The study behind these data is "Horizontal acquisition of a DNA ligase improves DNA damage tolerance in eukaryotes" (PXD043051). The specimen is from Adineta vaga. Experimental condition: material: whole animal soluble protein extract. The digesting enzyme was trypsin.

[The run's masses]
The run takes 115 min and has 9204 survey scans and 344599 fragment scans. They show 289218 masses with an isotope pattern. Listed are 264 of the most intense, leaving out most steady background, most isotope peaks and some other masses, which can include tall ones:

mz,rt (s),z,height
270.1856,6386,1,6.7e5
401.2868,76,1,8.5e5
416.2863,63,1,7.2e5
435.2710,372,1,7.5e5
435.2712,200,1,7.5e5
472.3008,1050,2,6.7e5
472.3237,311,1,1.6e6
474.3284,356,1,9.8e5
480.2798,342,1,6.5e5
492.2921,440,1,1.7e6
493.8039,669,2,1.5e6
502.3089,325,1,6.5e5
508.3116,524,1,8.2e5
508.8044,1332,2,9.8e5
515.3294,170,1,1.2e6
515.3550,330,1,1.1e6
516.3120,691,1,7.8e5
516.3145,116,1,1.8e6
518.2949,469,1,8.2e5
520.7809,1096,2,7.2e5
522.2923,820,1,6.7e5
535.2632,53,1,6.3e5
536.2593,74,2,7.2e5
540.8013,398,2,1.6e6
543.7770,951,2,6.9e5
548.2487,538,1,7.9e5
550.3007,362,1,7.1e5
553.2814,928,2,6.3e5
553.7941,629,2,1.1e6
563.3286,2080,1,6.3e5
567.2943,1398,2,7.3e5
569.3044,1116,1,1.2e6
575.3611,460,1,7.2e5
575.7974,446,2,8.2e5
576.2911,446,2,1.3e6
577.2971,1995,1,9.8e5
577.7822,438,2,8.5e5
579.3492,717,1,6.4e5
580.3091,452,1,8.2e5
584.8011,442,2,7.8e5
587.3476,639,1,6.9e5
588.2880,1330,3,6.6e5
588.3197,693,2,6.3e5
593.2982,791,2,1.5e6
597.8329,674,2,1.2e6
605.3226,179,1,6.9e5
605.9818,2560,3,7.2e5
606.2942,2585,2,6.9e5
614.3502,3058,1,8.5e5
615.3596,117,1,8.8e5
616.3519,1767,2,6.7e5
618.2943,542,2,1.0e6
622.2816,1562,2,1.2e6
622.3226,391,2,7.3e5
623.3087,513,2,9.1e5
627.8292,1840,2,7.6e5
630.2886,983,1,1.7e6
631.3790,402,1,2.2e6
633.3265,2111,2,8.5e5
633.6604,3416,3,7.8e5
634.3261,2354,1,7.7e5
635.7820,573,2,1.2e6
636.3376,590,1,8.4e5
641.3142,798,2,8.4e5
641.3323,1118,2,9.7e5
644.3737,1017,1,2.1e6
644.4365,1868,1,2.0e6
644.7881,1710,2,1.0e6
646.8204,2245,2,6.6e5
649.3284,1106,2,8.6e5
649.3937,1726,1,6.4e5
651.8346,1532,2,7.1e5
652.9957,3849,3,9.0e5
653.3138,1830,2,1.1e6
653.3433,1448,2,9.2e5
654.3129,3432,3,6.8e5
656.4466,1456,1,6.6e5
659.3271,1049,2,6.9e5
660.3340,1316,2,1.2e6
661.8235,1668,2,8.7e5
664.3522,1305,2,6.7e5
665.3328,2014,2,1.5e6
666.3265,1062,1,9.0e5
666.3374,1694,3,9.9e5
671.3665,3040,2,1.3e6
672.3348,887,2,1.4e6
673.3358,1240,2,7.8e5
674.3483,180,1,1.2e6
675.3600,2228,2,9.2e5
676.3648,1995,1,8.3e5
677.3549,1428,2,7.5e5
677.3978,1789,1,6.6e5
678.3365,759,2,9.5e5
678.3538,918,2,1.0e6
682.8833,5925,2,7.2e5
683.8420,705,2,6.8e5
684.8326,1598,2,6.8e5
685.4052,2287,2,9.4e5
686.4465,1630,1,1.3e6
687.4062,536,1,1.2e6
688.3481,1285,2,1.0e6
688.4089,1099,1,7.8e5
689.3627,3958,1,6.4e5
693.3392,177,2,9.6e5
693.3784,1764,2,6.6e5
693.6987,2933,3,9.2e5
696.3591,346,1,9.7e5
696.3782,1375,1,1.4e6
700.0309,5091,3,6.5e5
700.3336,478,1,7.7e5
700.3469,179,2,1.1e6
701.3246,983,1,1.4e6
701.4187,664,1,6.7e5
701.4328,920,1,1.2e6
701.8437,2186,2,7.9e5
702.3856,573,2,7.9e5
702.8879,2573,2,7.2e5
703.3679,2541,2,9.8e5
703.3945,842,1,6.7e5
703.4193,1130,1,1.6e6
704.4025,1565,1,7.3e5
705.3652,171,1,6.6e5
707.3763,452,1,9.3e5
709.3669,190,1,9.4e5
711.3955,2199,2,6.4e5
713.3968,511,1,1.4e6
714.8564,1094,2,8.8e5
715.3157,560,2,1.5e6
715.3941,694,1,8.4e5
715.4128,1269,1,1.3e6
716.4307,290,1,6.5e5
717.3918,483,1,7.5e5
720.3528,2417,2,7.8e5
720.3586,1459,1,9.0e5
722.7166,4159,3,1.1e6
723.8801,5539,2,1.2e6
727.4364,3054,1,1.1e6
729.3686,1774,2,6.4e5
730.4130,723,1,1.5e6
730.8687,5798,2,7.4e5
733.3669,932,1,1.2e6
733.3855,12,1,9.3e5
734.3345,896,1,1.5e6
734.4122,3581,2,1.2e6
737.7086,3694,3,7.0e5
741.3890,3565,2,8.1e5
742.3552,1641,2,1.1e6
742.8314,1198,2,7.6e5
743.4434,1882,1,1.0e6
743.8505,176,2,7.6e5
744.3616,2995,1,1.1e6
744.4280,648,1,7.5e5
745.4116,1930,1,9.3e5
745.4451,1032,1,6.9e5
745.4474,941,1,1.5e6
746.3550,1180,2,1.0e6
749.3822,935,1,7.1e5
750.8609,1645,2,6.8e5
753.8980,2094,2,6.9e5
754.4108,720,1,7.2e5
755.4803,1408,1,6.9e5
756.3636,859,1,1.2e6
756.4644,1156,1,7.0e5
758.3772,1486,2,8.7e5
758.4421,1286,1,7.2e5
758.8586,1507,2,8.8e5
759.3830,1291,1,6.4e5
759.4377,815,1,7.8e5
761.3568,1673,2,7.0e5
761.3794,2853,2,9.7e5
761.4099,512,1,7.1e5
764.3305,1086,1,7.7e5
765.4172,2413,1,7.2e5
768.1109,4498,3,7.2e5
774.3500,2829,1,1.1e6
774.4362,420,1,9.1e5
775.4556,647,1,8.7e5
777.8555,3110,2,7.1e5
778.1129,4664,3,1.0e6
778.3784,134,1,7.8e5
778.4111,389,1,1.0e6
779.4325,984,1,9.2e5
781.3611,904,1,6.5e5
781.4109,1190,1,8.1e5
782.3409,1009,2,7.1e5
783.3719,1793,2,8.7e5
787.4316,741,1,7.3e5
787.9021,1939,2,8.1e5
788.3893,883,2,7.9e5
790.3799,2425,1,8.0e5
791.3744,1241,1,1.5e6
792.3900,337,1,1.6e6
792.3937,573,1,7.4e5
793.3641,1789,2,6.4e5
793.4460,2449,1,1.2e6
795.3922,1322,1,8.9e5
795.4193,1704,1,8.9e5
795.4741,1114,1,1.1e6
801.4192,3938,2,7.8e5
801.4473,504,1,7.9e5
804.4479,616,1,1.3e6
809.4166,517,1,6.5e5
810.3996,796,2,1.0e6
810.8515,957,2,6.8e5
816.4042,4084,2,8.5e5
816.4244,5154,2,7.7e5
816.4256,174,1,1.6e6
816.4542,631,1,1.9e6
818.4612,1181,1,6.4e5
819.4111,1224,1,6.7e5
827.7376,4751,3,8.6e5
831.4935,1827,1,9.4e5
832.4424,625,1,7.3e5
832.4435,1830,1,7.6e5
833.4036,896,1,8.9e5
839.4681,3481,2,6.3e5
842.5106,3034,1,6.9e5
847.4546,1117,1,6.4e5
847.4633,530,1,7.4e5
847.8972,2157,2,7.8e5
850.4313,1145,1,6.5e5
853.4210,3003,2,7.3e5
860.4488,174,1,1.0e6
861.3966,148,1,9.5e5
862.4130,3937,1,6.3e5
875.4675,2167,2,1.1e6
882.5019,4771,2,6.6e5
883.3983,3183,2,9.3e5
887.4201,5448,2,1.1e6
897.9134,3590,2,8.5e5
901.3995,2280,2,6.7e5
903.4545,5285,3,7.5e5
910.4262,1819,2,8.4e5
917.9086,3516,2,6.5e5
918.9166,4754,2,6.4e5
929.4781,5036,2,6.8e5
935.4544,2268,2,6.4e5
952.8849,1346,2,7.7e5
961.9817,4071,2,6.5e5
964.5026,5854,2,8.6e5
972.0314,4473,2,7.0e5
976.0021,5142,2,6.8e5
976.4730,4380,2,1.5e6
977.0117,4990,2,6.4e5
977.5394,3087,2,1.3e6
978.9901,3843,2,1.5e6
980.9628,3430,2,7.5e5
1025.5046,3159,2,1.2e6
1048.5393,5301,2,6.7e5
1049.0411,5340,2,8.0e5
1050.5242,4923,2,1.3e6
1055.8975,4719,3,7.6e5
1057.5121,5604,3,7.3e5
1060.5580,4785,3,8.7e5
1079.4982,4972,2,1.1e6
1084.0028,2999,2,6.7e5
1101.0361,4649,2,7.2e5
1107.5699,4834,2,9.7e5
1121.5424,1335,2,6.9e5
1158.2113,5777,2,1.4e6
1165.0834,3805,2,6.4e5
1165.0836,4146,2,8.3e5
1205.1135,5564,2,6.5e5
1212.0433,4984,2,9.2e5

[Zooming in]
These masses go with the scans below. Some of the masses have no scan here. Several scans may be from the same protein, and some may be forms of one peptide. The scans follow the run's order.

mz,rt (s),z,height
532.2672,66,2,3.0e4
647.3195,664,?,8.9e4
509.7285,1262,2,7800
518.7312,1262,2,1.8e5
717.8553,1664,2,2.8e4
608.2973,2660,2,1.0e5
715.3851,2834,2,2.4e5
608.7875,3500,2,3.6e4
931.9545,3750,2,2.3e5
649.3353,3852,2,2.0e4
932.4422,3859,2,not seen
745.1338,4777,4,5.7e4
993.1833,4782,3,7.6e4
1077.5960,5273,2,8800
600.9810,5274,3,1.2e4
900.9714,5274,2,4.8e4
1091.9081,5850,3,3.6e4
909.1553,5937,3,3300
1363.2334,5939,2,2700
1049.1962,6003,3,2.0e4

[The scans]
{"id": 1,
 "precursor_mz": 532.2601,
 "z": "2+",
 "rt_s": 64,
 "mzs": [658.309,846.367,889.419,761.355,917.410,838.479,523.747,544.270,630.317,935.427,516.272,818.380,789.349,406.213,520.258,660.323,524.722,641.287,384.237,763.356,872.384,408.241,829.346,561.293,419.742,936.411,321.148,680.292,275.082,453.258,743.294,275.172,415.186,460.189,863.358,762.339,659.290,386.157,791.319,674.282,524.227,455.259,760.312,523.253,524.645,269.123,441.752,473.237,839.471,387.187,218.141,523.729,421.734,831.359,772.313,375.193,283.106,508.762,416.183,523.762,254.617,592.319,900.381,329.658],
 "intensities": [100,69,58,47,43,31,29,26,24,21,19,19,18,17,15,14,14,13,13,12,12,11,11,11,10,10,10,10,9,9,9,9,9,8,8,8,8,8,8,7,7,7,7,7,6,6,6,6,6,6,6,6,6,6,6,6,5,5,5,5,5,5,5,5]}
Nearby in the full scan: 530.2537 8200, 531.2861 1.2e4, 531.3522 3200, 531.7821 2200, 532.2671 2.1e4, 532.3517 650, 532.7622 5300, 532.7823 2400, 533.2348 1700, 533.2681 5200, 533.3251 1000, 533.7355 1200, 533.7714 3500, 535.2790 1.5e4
Peaks accounted for:
658.31	b(5)
846.37	b(7)
889.42	a(8)
761.36	a(6)
917.41	b(8)
523.75	parent-17^2
544.27	b(4)
630.32	a(5)
516.27	a(4)
818.38	a(7)
789.35	b(6)
406.21	y(4)
520.26	y(5)
641.29	b(5)-17
384.24	b(3)
829.35	b(7)-17
321.15	b(5)-17^2
680.29	y(6)
275.08	internal C[+57.0215]N
275.17	y(3)
791.32	y(7)-17
523.25	parent-18^2
900.38	b(8)-17
329.66	b(5)^2
Best hit: RVQC[+57.0215]NMGAK (prob. 99%)
Protein: methylmalonate-semialdehyde dehydrogenase (CoA acylating) (EDS130_LOCUS1199, A0A813N878, Adineta ricciae)

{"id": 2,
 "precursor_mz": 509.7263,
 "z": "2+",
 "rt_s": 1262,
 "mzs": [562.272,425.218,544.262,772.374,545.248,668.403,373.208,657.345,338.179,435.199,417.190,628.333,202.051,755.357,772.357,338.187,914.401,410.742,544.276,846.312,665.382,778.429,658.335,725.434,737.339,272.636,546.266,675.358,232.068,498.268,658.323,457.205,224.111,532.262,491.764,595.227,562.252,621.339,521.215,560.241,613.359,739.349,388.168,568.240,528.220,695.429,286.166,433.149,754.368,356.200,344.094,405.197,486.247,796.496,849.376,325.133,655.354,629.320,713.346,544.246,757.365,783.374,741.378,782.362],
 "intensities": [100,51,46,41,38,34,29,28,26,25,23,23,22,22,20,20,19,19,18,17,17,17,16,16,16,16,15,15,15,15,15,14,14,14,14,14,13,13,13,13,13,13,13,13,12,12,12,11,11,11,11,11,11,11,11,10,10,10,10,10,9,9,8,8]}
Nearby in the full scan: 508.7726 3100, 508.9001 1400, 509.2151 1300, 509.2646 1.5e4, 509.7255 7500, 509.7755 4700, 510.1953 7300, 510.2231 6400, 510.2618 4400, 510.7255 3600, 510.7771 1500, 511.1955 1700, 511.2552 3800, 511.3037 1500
Peaks accounted for:
562.27	y(4)
425.22	y(3)
544.26	y(4)-18
772.37	y(6)
545.25	y(4)-17
657.35	y(5)-18
338.18	y(2)
435.20	internal D[-18.0106]IHS
755.36	y(6)-17
658.34	y(5)-17
272.64	y(4)-18^2
675.36	y(5)
754.37	y(6)-18
344.09	b(3)
Best hit: DMD[-18.0106]IHSYR (prob. 90%)
Protein: methylmalonate-semialdehyde dehydrogenase (CoA acylating) (EDS130_LOCUS1199, A0A813N878, Adineta ricciae)

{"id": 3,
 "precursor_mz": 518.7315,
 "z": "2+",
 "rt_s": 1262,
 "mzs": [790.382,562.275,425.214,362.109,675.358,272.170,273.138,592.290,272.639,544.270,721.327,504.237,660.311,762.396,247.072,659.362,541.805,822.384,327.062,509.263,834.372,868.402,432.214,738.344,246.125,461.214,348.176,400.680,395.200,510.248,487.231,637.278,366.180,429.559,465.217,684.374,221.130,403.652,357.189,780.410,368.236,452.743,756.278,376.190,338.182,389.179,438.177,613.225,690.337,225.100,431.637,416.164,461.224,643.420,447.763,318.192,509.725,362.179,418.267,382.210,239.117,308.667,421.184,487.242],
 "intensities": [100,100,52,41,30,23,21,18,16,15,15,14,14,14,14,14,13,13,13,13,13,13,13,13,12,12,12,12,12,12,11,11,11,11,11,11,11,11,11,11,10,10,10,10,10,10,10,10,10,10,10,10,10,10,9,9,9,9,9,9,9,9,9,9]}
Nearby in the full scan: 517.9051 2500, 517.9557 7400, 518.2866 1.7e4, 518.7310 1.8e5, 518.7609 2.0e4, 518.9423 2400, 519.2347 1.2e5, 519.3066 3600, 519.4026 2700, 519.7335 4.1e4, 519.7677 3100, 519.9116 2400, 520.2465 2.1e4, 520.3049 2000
Compared with scan 2, the neutral mass is about 18.01 Da heavier. Recurring here: scan 2's y(2), y(3), y(4) and y(5). Moved by the same mass: that scan's y(6) to 790.38.
Peaks accounted for:
790.38	y(6)
562.28	y(4)
425.21	y(3)
675.36	y(5)
272.64	y(4)-18^2
544.27	y(4)-18
247.07	b(2)
461.21	y(7)^2
366.18	internal DIH
338.18	y(2)
509.73	parent-18^2
Best hit: DMDIHSYR (prob. 99%)
Protein: methylmalonate-semialdehyde dehydrogenase (CoA acylating) (EDS130_LOCUS1199, A0A813N878, Adineta ricciae)

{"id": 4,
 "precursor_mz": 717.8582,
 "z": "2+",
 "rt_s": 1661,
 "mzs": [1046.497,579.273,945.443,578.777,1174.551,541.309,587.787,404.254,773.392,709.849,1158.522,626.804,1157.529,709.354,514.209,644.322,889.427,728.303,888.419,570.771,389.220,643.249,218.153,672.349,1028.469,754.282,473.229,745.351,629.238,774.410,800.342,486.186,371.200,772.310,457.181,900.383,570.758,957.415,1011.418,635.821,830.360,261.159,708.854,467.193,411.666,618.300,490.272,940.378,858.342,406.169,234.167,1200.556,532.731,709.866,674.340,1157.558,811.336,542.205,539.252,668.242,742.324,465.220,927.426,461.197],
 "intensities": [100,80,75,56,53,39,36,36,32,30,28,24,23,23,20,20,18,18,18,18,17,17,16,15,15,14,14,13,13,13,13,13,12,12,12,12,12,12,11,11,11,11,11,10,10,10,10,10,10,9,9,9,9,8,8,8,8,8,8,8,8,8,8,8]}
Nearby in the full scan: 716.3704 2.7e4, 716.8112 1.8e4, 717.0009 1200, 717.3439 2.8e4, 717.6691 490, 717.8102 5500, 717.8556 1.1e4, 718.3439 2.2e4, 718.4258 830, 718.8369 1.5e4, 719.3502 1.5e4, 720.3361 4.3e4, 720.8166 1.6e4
Peaks accounted for:
1046.50	y(10)
579.27	y(11)-17^2
945.44	y(9)
578.78	y(11)-18^2
1174.55	y(11)
541.31	y(5)
587.79	y(11)^2
404.25	y(4)
773.39	y(7)
709.85	parent-17^2 13C
1158.52	y(11)-17 13C
1157.53	y(11)-17
709.35	parent-17^2
644.32	y(12)^2
889.43	y(8) 13C
888.42	y(8)
389.22	b(3)
218.15	y(2)
672.35	y(6)
1028.47	y(10)-18
473.23	y(9)^2
745.35	b(7)-18
635.82	y(12)-17^2
261.16	b(2)
708.85	parent-18^2
490.27	b(4)
1200.56	b(11)-17
927.43	y(9)-18
Best hit: FLQTGDTMHSVAK (prob. 99%)
Protein: methylmalonate-semialdehyde dehydrogenase (CoA acylating) (EDS130_LOCUS1199, A0A813N878, Adineta ricciae)

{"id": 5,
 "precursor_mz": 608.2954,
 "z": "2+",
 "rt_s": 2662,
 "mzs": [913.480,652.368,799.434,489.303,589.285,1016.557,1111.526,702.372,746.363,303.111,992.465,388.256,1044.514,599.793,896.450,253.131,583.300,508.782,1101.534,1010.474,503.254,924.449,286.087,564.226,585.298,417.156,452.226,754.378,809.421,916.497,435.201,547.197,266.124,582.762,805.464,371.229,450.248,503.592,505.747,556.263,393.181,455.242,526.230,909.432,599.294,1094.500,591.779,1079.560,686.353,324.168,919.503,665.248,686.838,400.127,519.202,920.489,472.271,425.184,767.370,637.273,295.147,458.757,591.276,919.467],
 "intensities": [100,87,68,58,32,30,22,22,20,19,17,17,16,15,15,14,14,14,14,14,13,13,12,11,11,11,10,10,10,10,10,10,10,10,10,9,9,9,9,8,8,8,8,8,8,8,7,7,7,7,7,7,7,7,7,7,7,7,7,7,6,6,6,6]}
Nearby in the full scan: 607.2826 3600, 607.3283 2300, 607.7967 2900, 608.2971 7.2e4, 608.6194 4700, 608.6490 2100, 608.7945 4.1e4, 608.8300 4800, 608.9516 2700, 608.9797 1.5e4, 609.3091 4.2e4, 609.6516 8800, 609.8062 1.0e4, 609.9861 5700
Peaks accounted for:
913.48	y(7)
652.37	y(5)
799.43	y(6)
489.30	y(4)
303.11	b(3)
388.26	y(3)
1044.51	y(8)
896.45	y(7)-17
1101.53	y(9)
286.09	b(3)-17
564.23	b(5)
417.16	b(4)
547.20	b(5)-17
371.23	y(3)-17
393.18	internal YTQ
526.23	internal NFYT
599.29	parent-18^2
400.13	b(4)-17
425.18	internal NFY
Best hit: NGMNFYTQLK (prob. 99%)
Protein: methylmalonate-semialdehyde dehydrogenase (CoA acylating) (EDS130_LOCUS1199, A0A813N878, Adineta ricciae)

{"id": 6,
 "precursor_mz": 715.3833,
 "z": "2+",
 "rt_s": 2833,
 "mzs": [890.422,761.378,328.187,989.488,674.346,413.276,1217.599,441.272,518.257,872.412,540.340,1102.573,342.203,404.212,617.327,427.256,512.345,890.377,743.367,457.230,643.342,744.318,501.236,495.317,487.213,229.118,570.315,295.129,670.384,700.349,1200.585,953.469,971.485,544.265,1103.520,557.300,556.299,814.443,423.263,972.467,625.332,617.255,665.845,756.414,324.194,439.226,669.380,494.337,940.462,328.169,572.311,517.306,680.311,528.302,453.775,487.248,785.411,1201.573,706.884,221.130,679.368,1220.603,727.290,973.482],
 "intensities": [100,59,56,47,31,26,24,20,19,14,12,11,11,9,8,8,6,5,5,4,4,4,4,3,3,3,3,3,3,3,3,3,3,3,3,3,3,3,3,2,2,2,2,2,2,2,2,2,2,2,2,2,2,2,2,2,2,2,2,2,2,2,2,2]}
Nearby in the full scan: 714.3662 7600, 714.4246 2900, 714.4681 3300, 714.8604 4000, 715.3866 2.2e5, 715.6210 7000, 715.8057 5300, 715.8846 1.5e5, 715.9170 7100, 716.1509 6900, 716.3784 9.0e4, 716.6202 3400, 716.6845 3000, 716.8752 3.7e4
Peaks accounted for:
890.42	y(9)
761.38	y(8)
328.19	b(3)
989.49	y(10)
674.35	y(7)
413.28	a(4)
1217.60	y(12)
441.27	b(4)
518.26	y(5)
872.41	y(9)-18
540.34	b(5)
1102.57	y(11)
342.20	internal LDL
404.21	y(4)
617.33	y(6)
512.35	a(5)
743.37	y(8)-18
457.23	internal DLVE
229.12	internal LD
971.49	y(10)-18
423.26	b(4)-18
972.47	y(10)-17
665.85	y(13)^2
756.41	b(7)
669.38	b(6)
Best hit: VLDLVESGVNEGAK (prob. 99%)
Protein: methylmalonate-semialdehyde dehydrogenase (CoA acylating) (EDS130_LOCUS1199, A0A813N878, Adineta ricciae)

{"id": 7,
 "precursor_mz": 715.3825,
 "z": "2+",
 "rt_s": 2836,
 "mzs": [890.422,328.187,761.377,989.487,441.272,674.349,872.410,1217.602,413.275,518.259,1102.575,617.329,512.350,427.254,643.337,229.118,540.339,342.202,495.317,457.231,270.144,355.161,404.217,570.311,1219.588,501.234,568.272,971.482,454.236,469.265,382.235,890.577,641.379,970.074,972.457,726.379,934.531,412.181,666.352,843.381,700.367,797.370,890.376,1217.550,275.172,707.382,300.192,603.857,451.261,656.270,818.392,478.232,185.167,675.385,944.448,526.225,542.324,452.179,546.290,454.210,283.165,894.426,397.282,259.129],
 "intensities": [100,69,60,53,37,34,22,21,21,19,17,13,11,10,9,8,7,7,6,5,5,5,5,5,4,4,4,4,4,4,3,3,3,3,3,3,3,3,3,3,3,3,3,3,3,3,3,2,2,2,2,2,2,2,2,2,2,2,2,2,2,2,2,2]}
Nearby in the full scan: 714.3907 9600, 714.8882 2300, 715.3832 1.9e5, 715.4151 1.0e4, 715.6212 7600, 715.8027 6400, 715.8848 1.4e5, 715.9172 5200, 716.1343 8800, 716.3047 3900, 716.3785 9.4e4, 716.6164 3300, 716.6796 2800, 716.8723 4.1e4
Same precursor as scan 6 and at about the same time. Recurring here: that scan's y(5), y(6), y(7), y(8), y(9), y(10), y(11) and y(12).
Peaks accounted for:
890.42	y(9)
328.19	b(3)
761.38	y(8)
989.49	y(10)
441.27	b(4)
674.35	y(7)
872.41	y(9)-18
1217.60	y(12)
413.28	a(4)
518.26	y(5)
1102.58	y(11)
617.33	y(6)
229.12	internal LD
540.34	b(5)
342.20	internal LDL
457.23	internal DLVE
404.22	y(4)
501.23	y(5)-17
971.48	y(10)-18
972.46	y(10)-17
275.17	y(3)
300.19	a(3)
185.17	a(2)
Best hit: VLDLVESGVNEGAK (prob. 99%)
Protein: methylmalonate-semialdehyde dehydrogenase (CoA acylating) (EDS130_LOCUS1199, A0A813N878, Adineta ricciae)

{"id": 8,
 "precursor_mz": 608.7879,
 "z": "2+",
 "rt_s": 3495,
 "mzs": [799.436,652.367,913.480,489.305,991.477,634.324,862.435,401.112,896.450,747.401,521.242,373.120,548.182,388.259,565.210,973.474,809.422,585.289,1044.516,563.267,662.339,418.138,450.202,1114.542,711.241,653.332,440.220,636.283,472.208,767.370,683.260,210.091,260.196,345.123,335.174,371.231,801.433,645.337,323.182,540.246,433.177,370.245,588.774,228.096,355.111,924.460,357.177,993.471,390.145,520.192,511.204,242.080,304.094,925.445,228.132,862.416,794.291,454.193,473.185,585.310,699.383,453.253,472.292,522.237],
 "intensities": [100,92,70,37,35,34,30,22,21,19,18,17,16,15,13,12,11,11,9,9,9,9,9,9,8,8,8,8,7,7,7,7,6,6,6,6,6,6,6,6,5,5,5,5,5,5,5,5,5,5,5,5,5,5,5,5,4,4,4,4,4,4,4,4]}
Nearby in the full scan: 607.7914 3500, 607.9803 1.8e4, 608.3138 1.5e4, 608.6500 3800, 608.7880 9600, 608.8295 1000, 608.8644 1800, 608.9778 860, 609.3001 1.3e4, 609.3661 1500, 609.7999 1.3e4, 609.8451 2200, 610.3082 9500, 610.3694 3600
Relative to scan 5, the neutral mass is about 0.99 Da heavier. Recurring here: scan 5's y(3), y(4), y(5), y(6), y(7) and y(8). Shifted by that mass: scan 5's b(3) to 304.09, b(4) to 418.14, b(5) to 565.21.
Peaks accounted for:
799.44	y(6)
652.37	y(5)
913.48	y(7)
489.31	y(4)
401.11	b(4)-17
896.45	y(7)-17
548.18	b(5)-17
388.26	y(3)
565.21	b(5)
1044.52	y(8)
418.14	b(4)
711.24	b(6)-17
260.20	y(2)
371.23	y(3)-17
540.25	internal FYTQ
370.25	y(3)-18
390.15	a(4)
304.09	b(3)
Best hit: N[+0.9840]GMNFYTQLK (prob. 95%)
Protein: methylmalonate-semialdehyde dehydrogenase (CoA acylating) (EDS130_LOCUS1199, A0A813N878, Adineta ricciae)

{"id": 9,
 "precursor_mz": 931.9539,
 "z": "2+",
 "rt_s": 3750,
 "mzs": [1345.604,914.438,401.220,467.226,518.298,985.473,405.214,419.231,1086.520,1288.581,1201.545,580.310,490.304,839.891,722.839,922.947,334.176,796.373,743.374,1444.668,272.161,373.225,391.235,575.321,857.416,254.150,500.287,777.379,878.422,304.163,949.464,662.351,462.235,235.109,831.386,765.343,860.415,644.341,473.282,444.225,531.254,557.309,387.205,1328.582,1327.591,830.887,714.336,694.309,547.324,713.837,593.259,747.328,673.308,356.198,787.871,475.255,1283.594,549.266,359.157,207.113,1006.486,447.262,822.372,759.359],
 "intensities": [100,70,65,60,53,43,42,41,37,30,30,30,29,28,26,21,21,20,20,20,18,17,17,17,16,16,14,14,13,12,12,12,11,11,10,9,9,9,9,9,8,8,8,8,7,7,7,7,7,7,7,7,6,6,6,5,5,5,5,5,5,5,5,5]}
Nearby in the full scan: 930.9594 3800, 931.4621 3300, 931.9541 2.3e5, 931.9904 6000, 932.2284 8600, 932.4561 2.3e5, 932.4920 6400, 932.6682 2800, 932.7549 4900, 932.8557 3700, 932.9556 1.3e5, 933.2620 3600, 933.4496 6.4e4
Peaks accounted for:
1345.60	y(12)
914.44	y(7)
401.22	b(4)-18
467.23	y(3)
518.30	b(5)
985.47	y(8)
419.23	b(4)
1086.52	y(9)
1288.58	y(11)
1201.55	y(10)
580.31	y(4)
490.30	a(5)
839.89	y(15)^2
722.84	y(13)^2
922.95	parent-18^2
334.18	internal SFV
796.37	y(14)^2
743.37	y(5)
1444.67	y(13)
272.16	b(3)
391.24	a(4)
575.32	b(6)
857.42	y(6)
254.15	b(3)-18
500.29	b(5)-18
777.38	b(8)
878.42	b(9)
304.16	y(2)
949.46	b(10)
662.35	b(7)
235.11	internal SF
831.39	y(15)-18^2 13C
860.42	b(9)-18
644.34	b(7)-18
557.31	b(6)-18
1328.58	y(12)-17
1327.59	y(12)-18
830.89	y(15)-18^2
714.34	y(13)-18^2 13C
547.32	a(6)
713.84	y(13)-18^2
673.31	y(12)^2
1283.59	b(13)
359.16	internal VGSD
207.11	internal SF-28
1006.49	b(11)
447.26	internal ISFV
Best hit: AISFVGSDTAGNYIYER (prob. 99%)
Protein: methylmalonate-semialdehyde dehydrogenase (CoA acylating) (EDS130_LOCUS1199, A0A813N878, Adineta ricciae)

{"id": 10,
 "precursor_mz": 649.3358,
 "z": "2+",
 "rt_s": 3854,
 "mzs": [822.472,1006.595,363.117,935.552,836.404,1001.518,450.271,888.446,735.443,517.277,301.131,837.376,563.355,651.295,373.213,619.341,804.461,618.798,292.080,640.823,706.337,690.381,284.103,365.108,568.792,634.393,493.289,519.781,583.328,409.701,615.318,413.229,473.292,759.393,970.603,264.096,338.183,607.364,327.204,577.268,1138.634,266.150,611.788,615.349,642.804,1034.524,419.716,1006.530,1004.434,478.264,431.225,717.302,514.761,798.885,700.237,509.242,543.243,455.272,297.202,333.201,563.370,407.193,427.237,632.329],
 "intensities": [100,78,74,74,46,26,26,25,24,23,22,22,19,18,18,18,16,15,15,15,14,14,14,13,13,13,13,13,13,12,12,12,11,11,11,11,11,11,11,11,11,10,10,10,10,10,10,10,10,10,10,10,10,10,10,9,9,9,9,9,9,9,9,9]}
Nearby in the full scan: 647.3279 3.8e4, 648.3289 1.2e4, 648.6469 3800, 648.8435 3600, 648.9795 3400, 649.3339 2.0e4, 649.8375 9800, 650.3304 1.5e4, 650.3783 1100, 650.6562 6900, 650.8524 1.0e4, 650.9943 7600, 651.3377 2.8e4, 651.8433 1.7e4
Peaks accounted for:
822.47	y(8)
1006.60	y(10)
363.12	b(3)
935.55	y(9)
450.27	y(4)
735.44	y(7)
563.36	y(5)
804.46	y(8)-18
292.08	b(2)
640.82	parent-17^2
634.39	y(6)
717.30	b(7)-18
Best hit: C[+57.0215]MALSTAIFVGK (prob. 99%)
Protein: methylmalonate-semialdehyde dehydrogenase (CoA acylating) (EDS130_LOCUS1199, A0A813N878, Adineta ricciae)

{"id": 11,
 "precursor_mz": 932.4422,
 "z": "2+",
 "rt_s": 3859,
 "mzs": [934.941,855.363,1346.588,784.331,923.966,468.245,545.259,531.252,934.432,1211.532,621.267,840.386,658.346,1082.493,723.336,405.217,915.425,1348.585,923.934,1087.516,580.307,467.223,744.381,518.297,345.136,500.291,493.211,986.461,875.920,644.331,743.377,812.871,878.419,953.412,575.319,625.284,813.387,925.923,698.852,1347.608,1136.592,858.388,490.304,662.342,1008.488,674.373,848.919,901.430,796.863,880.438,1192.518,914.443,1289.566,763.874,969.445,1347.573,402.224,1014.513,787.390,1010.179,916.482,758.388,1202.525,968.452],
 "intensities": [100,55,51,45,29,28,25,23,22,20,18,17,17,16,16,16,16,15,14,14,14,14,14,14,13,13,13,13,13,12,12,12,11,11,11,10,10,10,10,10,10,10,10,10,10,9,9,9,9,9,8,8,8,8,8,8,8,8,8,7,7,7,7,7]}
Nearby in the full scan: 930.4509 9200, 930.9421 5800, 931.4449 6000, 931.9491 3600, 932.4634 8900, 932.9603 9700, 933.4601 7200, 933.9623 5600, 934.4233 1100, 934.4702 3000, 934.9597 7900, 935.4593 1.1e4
Compared with scan 9, this peptide measures about 0.98 Da heavier. The peaks in common include scan 9's b(5), b(6), b(7), b(9), y(3), y(4) and y(5). Moved by the same mass: that scan's y(6) to 858.39, y(7) to 915.43, y(8) to 986.46, y(9) to 1087.52, y(10) to 1202.53.
Peaks accounted for:
1346.59	y(12)
840.39	y(15)^2
723.34	y(13)^2
915.43	y(7)
923.93	parent-17^2
1087.52	y(9)
580.31	y(4)
467.22	y(3)
518.30	b(5)
500.29	b(5)-18
986.46	y(8)
644.33	b(7)-18
743.38	y(5)
878.42	b(9)
575.32	b(6)
858.39	y(6)
490.30	a(5)
662.34	b(7)
796.86	y(14)^2
1289.57	y(11)
969.45	y(8)-17
1202.53	y(10)
968.45	y(8)-18
Best hit: AISFVGSDTAGN[+0.9840]YIYER (prob. 98%)
Protein: methylmalonate-semialdehyde dehydrogenase (CoA acylating) (EDS130_LOCUS1199, A0A813N878, Adineta ricciae)

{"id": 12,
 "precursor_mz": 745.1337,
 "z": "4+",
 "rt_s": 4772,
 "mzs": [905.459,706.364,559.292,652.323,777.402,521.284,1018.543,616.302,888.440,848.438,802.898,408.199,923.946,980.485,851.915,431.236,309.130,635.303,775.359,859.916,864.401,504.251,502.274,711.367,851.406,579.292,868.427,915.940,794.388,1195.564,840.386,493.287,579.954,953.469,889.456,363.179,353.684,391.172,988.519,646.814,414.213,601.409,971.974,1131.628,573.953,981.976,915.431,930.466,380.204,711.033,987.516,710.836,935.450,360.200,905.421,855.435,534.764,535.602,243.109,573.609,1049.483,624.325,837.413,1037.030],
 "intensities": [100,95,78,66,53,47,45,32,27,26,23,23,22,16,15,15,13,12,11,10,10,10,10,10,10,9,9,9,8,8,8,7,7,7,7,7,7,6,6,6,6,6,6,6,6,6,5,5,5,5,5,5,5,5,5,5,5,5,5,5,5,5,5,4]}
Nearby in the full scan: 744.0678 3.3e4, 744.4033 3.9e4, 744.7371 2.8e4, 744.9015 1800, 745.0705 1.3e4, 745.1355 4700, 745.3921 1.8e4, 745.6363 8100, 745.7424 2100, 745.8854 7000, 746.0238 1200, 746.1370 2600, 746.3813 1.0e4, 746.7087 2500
Peaks accounted for:
905.46	y(10)
706.36	y(7)
559.29	y(6)
652.32	b(6)
777.40	y(8)
521.28	b(5)
888.44	y(10)-17
848.44	y(9)
408.20	b(4)
431.24	y(4)
309.13	b(3)
635.30	b(6)-17
864.40	b(8)
504.25	b(5)-17
502.27	y(5)
493.29	a(5)
353.68	y(7)^2
391.17	b(4)-17
414.21	y(4)-17
380.20	a(4)
935.45	b(9)
360.20	y(3)
243.11	internal NQ
1049.48	b(10)
624.33	a(6)
1037.03	b(19)^2
Best hit: NHGVIMPDANKEQALNQLVGAAFGAAGQR (prob. 75%); NHGVIMPDANKEQALNQVLGAAFGAAGQR (prob. 20%)
Protein: methylmalonate-semialdehyde dehydrogenase (CoA acylating) (EDS130_LOCUS1199, A0A813N878, Adineta ricciae), if the peptide is right

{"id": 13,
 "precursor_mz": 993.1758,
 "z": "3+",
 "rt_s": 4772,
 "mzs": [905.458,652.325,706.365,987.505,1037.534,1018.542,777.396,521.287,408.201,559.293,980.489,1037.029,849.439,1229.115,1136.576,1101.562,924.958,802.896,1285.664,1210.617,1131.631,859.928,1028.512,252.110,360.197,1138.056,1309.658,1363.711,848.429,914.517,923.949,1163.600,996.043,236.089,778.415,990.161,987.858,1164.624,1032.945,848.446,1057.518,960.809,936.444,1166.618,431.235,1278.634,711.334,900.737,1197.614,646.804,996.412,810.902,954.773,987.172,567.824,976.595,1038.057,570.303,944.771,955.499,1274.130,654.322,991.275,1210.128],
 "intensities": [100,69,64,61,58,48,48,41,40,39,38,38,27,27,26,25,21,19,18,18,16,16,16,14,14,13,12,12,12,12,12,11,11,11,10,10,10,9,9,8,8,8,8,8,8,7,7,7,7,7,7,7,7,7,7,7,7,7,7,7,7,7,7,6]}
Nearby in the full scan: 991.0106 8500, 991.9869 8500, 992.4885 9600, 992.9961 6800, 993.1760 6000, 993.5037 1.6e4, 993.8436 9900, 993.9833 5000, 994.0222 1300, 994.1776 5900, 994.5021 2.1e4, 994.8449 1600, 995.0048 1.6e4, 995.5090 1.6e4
Peaks accounted for:
905.46	y(10)
652.33	b(6)
706.37	y(7)
987.51	b(18)^2
1037.53	b(19)^2 13C
777.40	y(8)
521.29	b(5)
408.20	b(4)
559.29	y(6)
1037.03	b(19)^2
1229.12	y(24)^2
1136.58	b(22)^2
1285.66	y(25)^2
1028.51	b(19)-17^2
252.11	b(2)
360.20	y(3)
1309.66	b(26)^2
1363.71	y(27)^2
848.43	y(9)
1163.60	y(23)^2
431.24	y(4)
987.17	parent-18^3
1274.13	b(25)^2
1210.13	b(23)^2
Best hit: NHGVIMPDANKEQALNQLVGAAFGAAGQR (prob. 90%)
Protein: methylmalonate-semialdehyde dehydrogenase (CoA acylating) (EDS130_LOCUS1199, A0A813N878, Adineta ricciae)

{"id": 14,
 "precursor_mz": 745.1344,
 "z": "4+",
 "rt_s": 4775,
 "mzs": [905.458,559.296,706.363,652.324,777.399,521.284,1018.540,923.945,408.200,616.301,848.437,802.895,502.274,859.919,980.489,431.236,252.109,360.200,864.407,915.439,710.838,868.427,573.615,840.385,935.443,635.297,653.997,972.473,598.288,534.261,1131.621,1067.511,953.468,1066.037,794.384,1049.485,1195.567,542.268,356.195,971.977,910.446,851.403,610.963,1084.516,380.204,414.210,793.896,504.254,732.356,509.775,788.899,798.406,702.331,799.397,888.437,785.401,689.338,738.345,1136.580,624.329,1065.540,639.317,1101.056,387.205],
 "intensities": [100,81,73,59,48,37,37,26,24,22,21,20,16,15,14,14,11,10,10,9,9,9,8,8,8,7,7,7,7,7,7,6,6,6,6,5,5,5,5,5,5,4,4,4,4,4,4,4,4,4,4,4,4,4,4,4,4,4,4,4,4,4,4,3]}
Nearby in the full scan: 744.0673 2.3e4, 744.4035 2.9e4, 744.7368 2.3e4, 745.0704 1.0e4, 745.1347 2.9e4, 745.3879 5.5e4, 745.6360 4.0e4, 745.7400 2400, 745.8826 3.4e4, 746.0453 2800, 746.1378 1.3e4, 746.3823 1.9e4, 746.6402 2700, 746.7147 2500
Peaks accounted for:
905.46	y(10)
559.30	y(6)
706.36	y(7)
652.32	b(6)
777.40	y(8)
521.28	b(5)
1018.54	y(11)
408.20	b(4)
848.44	y(9)
502.27	y(5)
980.49	b(18)^2
431.24	y(4)
252.11	b(2)
360.20	y(3)
864.41	b(8)
935.44	b(9)
635.30	b(6)-17
654.00	b(18)^3
972.47	b(18)-17^2 13C
1066.04	b(20)^2 13C
1049.49	b(10)
542.27	y(6)-17
356.20	internal LNQ
971.98	b(18)-17^2
380.20	a(4)
414.21	y(4)-17
504.25	b(5)-17
732.36	b(7)-17
509.78	y(11)^2
888.44	y(10)-17
689.34	y(7)-17
1136.58	b(22)^2
624.33	a(6)
1065.54	b(20)^2
1101.06	b(21)^2
Best hit: NHGVIMPDANKEQALNQVLGAAFGAAGQR (prob. 60%); NHGVIMPDANKEQALNQLVGAAFGAAGQR (prob. 15%); another sequence or form (prob. 25%)

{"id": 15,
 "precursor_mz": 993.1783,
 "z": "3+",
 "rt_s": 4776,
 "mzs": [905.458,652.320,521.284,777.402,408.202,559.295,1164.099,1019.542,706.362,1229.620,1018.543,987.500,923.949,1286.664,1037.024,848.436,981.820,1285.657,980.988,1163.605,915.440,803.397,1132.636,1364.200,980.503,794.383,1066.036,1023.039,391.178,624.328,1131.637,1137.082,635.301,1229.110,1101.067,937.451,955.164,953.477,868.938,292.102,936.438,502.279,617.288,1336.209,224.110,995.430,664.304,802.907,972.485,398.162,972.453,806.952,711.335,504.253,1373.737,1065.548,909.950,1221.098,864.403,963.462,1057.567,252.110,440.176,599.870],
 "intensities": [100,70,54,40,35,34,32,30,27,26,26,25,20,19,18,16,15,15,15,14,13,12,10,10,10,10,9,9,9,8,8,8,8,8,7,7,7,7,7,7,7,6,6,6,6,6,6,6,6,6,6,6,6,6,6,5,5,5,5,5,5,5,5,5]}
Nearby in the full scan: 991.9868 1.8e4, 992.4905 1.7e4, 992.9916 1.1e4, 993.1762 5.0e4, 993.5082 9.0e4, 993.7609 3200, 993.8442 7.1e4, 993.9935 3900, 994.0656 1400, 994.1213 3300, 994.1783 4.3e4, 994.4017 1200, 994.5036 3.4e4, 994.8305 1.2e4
Same precursor as scan 13 and at about the same time. Recurring here: that scan's y(6), y(7), y(8), y(9), y(10), y(23)^2, y(24)^2 and y(25)^2.
Peaks accounted for:
905.46	y(10)
652.32	b(6)
521.28	b(5)
777.40	y(8)
408.20	b(4)
559.30	y(6)
1164.10	y(23)^2 13C
706.36	y(7)
1229.62	b(24)-18^2
987.50	b(18)^2
1037.02	b(19)^2
848.44	y(9)
1285.66	y(25)^2
1163.61	y(23)^2
391.18	b(4)-17
624.33	a(6)
635.30	b(6)-17
1229.11	y(24)^2
1101.07	b(21)^2
955.16	y(28)^3
292.10	b(3)-17
502.28	y(5)
224.11	a(2)
504.25	b(5)-17
1065.55	b(20)^2
864.40	b(8)
1057.57	y(21)^2
252.11	b(2)
Best hit: NHGVIMPDANKEQALNQLVGAAFGAAGQR (prob. 90%)
Protein: methylmalonate-semialdehyde dehydrogenase (CoA acylating) (EDS130_LOCUS1199, A0A813N878, Adineta ricciae)

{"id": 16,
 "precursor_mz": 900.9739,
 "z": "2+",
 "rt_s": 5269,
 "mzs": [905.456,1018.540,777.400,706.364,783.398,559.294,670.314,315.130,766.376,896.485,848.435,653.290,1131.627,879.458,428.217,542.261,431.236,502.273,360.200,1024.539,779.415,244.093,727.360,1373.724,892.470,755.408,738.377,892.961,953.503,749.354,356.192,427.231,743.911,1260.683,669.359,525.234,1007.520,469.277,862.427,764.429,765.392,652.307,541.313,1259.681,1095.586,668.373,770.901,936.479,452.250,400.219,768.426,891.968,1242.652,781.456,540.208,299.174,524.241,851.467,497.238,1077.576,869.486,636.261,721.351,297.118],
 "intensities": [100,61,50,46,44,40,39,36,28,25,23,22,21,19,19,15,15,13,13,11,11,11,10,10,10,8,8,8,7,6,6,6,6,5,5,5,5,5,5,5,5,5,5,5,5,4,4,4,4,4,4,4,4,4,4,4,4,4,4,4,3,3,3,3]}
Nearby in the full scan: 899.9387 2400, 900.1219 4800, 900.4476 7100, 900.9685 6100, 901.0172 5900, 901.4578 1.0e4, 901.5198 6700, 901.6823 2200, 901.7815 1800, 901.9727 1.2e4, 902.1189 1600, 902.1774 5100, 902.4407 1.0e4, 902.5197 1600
Peaks accounted for:
905.46	y(10)
1018.54	y(11)
777.40	y(8)
706.36	y(7)
783.40	b(7)
559.29	y(6)
766.38	b(7)-17
896.49	b(8)
848.44	y(9)
879.46	b(8)-17
542.26	y(6)-17
431.24	y(4)
502.27	y(5)
360.20	y(3)
1024.54	b(10)
892.47	parent-17^2
755.41	a(7)
953.50	b(9)
356.19	internal LNQ
427.23	internal QALN
1007.52	b(10)-17
765.39	b(7)-18
1095.59	b(11)
936.48	b(9)-17
891.97	parent-18^2
1242.65	b(12)
1077.58	b(11)-18
Best hit: EQALNQVLGAAFGAAGQR (prob. 75%); another sequence or form (prob. 25%)

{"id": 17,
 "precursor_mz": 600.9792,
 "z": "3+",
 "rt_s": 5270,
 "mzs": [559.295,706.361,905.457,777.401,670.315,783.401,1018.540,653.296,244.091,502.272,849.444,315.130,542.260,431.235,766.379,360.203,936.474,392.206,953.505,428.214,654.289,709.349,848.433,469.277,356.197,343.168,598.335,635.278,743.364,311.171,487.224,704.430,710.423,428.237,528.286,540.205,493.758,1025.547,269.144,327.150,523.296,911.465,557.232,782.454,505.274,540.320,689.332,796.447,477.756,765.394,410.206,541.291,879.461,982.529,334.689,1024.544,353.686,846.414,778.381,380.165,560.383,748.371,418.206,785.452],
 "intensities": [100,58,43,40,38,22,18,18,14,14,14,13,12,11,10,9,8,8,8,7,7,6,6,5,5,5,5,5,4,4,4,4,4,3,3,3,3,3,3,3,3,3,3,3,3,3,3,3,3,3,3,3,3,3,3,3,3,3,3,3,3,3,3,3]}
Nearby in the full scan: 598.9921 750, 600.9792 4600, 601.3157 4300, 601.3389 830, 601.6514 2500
Peaks accounted for:
559.30	y(6)
706.36	y(7)
905.46	y(10)
777.40	y(8)
783.40	b(7)
1018.54	y(11)
502.27	y(5)
542.26	y(6)-17
431.24	y(4)
766.38	b(7)-17
360.20	y(3)
936.47	b(9)-17
953.51	b(9)
848.43	y(9)
343.17	y(3)-17
1025.55	b(10) 13C
689.33	y(7)-17
765.39	b(7)-18
879.46	b(8)-17
1024.54	b(10)
353.69	y(7)^2
Best hit: EQALNQVLGAAFGAAGQR (prob. 75%); another sequence or form (prob. 25%)

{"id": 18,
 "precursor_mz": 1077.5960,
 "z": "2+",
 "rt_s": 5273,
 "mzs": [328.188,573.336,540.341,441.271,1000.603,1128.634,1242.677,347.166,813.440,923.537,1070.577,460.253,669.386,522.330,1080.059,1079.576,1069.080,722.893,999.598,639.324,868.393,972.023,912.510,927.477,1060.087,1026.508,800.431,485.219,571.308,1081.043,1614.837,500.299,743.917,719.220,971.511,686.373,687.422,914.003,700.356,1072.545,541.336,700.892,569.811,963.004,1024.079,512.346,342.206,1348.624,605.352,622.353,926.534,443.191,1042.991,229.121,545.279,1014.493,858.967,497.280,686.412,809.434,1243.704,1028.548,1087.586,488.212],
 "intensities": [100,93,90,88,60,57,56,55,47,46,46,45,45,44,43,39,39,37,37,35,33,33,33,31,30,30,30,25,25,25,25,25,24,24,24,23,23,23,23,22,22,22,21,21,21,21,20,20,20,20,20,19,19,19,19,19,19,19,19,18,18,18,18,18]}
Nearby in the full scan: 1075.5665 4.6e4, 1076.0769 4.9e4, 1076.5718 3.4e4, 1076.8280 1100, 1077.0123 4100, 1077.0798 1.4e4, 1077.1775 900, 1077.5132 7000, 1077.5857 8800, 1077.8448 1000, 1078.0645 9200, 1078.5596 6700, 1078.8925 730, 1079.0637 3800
Against scan 6, the neutral mass is about 724.43 Da heavier. The peaks in common include that scan's b(3), b(4), b(5) and b(6). Shifted by that mass: scan 6's y(4) to 1128.63 (y(10) here), y(5) to 1242.68 (y(11) here), y(9) to 1614.84 (y(15) here).
Peaks accounted for:
328.19	b(3)
573.34	y(5)
540.34	b(5)
441.27	b(4)
1128.63	y(10)
1242.68	y(11)
347.17	y(3)
813.44	b(8)
460.25	y(4)
669.39	b(6)
522.33	b(5)-18
1069.08	parent-17^2
999.60	y(9)
912.51	b(9)
1614.84	y(15)
971.51	y(18)^2
914.00	y(17)^2
963.00	y(18)-17^2
512.35	a(5)
686.41	y(6)
Best hit: VLDLVESGVNEGAK[+57.0215]LILDGR (prob. 70%); another sequence or form (prob. 30%)
Protein: methylmalonate-semialdehyde dehydrogenase (CoA acylating) (EDS130_LOCUS1199, A0A813N878, Adineta ricciae), if the peptide is right

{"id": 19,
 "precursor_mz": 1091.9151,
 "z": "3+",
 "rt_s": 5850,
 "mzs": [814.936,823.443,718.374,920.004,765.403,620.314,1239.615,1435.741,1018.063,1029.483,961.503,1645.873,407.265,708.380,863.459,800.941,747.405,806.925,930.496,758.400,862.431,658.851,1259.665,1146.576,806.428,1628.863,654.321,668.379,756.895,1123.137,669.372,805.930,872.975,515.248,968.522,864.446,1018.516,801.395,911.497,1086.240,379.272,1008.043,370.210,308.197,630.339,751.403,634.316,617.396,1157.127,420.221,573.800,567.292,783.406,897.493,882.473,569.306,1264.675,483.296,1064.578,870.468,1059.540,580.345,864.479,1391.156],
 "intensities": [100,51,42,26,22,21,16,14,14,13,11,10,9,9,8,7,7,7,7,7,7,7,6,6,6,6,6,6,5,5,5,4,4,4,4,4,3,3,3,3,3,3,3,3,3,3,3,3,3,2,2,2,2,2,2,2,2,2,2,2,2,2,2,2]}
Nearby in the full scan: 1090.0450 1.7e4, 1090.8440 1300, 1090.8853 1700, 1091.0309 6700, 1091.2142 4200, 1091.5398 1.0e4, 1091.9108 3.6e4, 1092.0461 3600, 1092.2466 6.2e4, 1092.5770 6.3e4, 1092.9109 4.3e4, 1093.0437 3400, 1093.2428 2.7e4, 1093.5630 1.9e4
Peaks accounted for:
814.94	b(15)^2
823.44	y(15)^2
718.37	y(13)^2
920.00	b(17)^2
765.40	b(14)^2
620.31	y(11)^2
1239.62	y(11)
1435.74	y(13)
1018.06	b(19)^2
1029.48	y(9)
961.50	b(8)
1645.87	y(15)
407.27	internal VPIP
708.38	b(13)^2
863.46	b(16)^2
747.41	b(6)
806.93	b(15)-17^2 13C
862.43	b(7)
658.85	b(12)^2
1259.67	b(11)
1146.58	b(10)
806.43	b(15)-17^2
1628.86	b(15)
654.32	y(6)
756.90	b(14)-17^2
1123.14	b(21)^2
805.93	b(15)-18^2
872.98	y(16)^2
515.25	y(9)^2
968.52	b(18)^2
1018.52	b(9)
801.40	y(7)
911.50	b(17)-17^2
1086.24	parent-17^3
1008.04	y(19)^2
370.21	internal GVNV
308.20	internal PIP
630.34	b(11)^2
634.32	b(5)
1157.13	y(22)^2
420.22	y(4)
573.80	b(10)^2
567.29	y(5)
1064.58	y(20)^2
Best hit: KFTQEIDVGQIGVNVPIPVPLPMFSFTGSR (prob. 99%)
Protein: methylmalonate-semialdehyde dehydrogenase (CoA acylating) (EDS130_LOCUS1199, A0A813N878, Adineta ricciae)

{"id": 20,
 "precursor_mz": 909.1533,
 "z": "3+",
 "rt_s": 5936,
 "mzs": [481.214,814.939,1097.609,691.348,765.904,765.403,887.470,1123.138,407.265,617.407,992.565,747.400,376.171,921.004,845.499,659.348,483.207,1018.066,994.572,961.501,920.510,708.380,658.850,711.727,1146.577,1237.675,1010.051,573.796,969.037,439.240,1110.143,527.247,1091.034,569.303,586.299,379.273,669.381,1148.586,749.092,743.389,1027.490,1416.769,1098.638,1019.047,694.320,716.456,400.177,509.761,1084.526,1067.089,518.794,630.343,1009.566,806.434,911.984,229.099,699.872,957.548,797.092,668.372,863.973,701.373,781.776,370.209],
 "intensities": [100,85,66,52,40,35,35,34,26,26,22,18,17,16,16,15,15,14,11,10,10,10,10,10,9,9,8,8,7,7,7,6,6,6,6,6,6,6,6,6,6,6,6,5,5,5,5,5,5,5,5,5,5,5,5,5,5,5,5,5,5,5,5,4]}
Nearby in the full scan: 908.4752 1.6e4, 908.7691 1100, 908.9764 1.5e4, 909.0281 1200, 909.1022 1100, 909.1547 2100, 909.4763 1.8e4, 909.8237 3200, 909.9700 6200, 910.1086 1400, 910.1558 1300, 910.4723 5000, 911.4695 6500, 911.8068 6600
Against scan 19, this peptide measures about 548.29 Da lighter. Recurring here: scan 19's b(10)^2, b(11)^2, b(12)^2, b(13)^2, b(14)^2, b(15)^2, b(19)^2 and b(21)^2. Shifted by that mass: scan 19's y(13) to 887.47 (y(8) here), y(15) to 1097.61 (y(10) here).
Peaks accounted for:
481.21	y(4)
814.94	b(15)^2
1097.61	y(10)
691.35	y(6)
765.90	b(14)^2 13C
765.40	b(14)^2
887.47	y(8)
1123.14	b(21)^2
407.27	internal VPIP
617.41	internal PIPVPL
747.40	b(6)
376.17	internal PMF
659.35	b(12)^2 13C
1018.07	b(19)^2
961.50	b(8)
708.38	b(13)^2
658.85	b(12)^2
1146.58	b(10)
573.80	b(10)^2
439.24	internal PLPM
509.76	b(9)^2
630.34	b(11)^2
1009.57	b(19)-17^2
806.43	b(15)-17^2
229.10	internal PM
699.87	b(13)-17^2
370.21	internal GVNV
Best hit: KFTQEIDVGQIGVNVPIPVPLPMFS (prob. 99%)
Protein: methylmalonate-semialdehyde dehydrogenase (CoA acylating) (EDS130_LOCUS1199, A0A813N878, Adineta ricciae)

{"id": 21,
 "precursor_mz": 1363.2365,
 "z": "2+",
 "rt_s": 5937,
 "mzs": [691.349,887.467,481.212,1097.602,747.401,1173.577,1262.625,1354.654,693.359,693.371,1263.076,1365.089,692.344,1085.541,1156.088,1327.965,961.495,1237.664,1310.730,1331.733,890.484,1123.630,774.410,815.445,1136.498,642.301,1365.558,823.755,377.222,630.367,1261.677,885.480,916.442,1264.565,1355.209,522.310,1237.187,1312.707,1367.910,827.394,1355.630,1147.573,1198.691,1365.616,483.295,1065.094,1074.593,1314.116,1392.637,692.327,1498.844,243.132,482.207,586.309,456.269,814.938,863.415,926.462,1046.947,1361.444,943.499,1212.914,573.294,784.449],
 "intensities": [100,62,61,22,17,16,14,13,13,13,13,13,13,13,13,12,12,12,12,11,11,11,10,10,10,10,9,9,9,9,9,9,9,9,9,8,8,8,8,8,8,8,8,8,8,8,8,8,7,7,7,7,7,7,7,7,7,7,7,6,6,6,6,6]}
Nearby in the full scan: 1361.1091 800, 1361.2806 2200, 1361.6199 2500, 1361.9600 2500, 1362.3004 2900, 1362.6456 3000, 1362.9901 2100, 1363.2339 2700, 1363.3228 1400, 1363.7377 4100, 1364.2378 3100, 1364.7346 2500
The same neutral mass as scan 20, at another charge and at about the same time. Recurring here: scan 20's b(6), b(8), b(15)^2, y(4), y(6), y(8) and y(10).
Peaks accounted for:
691.35	y(6)
887.47	y(8)
481.21	y(4)
1097.60	y(10)
747.40	b(6)
961.50	b(8)
1310.73	y(12)
815.45	b(15)^2 13C
377.22	b(3)
1237.19	b(23)^2
586.31	internal PLPMF
814.94	b(15)^2
943.50	b(8)-18
Best hit: KFTQEIDVGQIGVNVPIPVPLPMFS (prob. 90%)
Protein: methylmalonate-semialdehyde dehydrogenase (CoA acylating) (EDS130_LOCUS1199, A0A813N878, Adineta ricciae)

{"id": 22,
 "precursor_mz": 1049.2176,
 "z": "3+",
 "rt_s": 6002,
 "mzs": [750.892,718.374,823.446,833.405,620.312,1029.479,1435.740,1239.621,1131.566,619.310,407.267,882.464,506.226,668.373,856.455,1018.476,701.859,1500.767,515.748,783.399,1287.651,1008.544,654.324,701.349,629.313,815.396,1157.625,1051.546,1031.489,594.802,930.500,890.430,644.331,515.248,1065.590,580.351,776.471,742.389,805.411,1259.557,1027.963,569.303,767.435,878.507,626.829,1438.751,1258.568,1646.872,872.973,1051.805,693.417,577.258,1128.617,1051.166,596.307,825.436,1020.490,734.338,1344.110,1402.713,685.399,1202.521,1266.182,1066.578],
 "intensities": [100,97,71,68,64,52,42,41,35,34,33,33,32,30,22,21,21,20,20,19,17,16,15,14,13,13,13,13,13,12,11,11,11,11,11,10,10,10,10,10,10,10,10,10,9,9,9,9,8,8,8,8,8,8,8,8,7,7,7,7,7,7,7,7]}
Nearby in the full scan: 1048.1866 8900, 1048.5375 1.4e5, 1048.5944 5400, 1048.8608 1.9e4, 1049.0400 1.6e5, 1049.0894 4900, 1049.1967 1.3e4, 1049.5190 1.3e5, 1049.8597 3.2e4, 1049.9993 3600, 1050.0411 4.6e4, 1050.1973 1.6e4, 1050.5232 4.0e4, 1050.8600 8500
Relative to scan 19, this peptide measures about 128.09 Da lighter. Shared peaks include scan 19's y(9), y(9)^2, y(11), y(11)^2, y(13), y(13)^2, y(15)^2 and y(16)^2. Moved by the same mass: that scan's b(5) to 506.23 (b(4) here), b(6) to 619.31 (b(5) here), b(7) to 734.34 (b(6) here), b(8) to 833.41 (b(7) here), b(9) to 890.43 (b(8) here).
Peaks accounted for:
718.37	y(13)^2
823.45	y(15)^2
833.41	b(7)
620.31	y(11)^2
1029.48	y(9)
1435.74	y(13)
1239.62	y(11)
1131.57	b(10)
619.31	b(5)
407.27	internal VPIP
506.23	b(4)
1018.48	b(9)
1500.77	b(14)
1287.65	b(12)
654.32	y(6)
815.40	b(7)-18
890.43	b(8)
515.25	y(9)^2
805.41	a(7)
872.97	y(16)^2
1128.62	y(21)^2
734.34	b(6)
Best hit: FTQEIDVGQIGVNVPIPVPLPMFSFTGSR (prob. 99%)
Protein: methylmalonate-semialdehyde dehydrogenase (CoA acylating) (EDS130_LOCUS1199, A0A813N878, Adineta ricciae)

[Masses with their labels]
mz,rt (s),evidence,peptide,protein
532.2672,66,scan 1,RVQC[+57.0215]NMGAK,methylmalonate-semialdehyde dehydrogenase (CoA acylating) (A0A813N878)
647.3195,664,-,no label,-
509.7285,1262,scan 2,DMD[-18.0106]IHSYR,methylmalonate-semialdehyde dehydrogenase (CoA acylating) (A0A813N878)
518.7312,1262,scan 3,DMDIHSYR,methylmalonate-semialdehyde dehydrogenase (CoA acylating) (A0A813N878)
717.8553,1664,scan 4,FLQTGDTMHSVAK,methylmalonate-semialdehyde dehydrogenase (CoA acylating) (A0A813N878)
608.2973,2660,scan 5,NGMNFYTQLK,methylmalonate-semialdehyde dehydrogenase (CoA acylating) (A0A813N878)
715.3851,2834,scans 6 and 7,VLDLVESGVNEGAK,methylmalonate-semialdehyde dehydrogenase (CoA acylating) (A0A813N878)
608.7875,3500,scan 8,N[+0.9840]GMNFYTQLK,methylmalonate-semialdehyde dehydrogenase (CoA acylating) (A0A813N878)
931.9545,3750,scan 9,AISFVGSDTAGNYIYER,methylmalonate-semialdehyde dehydrogenase (CoA acylating) (A0A813N878)
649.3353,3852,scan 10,C[+57.0215]MALSTAIFVGK,methylmalonate-semialdehyde dehydrogenase (CoA acylating) (A0A813N878)
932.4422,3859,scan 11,AISFVGSDTAGN[+0.9840]YIYER,methylmalonate-semialdehyde dehydrogenase (CoA acylating) (A0A813N878)
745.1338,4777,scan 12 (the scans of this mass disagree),NHGVIMPDANKEQALNQLVGAAFGAAGQR (uncertain),"methylmalonate-semialdehyde dehydrogenase (CoA acylating) (A0A813N878), if the peptide is right"
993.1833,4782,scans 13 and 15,NHGVIMPDANKEQALNQLVGAAFGAAGQR,methylmalonate-semialdehyde dehydrogenase (CoA acylating) (A0A813N878)
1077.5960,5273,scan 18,VLDLVESGVNEGAK[+57.0215]LILDGR (uncertain),"methylmalonate-semialdehyde dehydrogenase (CoA acylating) (A0A813N878), if the peptide is right"
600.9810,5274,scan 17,EQALNQVLGAAFGAAGQR (uncertain),-
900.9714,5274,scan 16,EQALNQVLGAAFGAAGQR (uncertain),-
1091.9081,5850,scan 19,KFTQEIDVGQIGVNVPIPVPLPMFSFTGSR,methylmalonate-semialdehyde dehydrogenase (CoA acylating) (A0A813N878)
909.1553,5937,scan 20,KFTQEIDVGQIGVNVPIPVPLPMFS,methylmalonate-semialdehyde dehydrogenase (CoA acylating) (A0A813N878)
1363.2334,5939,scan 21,KFTQEIDVGQIGVNVPIPVPLPMFS,methylmalonate-semialdehyde dehydrogenase (CoA acylating) (A0A813N878)
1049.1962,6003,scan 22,FTQEIDVGQIGVNVPIPVPLPMFSFTGSR,methylmalonate-semialdehyde dehydrogenase (CoA acylating) (A0A813N878)

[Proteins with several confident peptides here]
- Scans 1, 2, 3, 4, 5, 6, 7, 8, 9, 10, 11, 13, 15, 19, 20, 21 and 22: 11 peptides of methylmalonate-semialdehyde dehydrogenase (CoA acylating) (EDS130_LOCUS1199, A0A813N878, Adineta ricciae). These scans cover residues 151-171, 254-270, 277-326, 365-378, 457-486 and 499-508 of its 532 residues. Scans 12 and 18 may belong here too.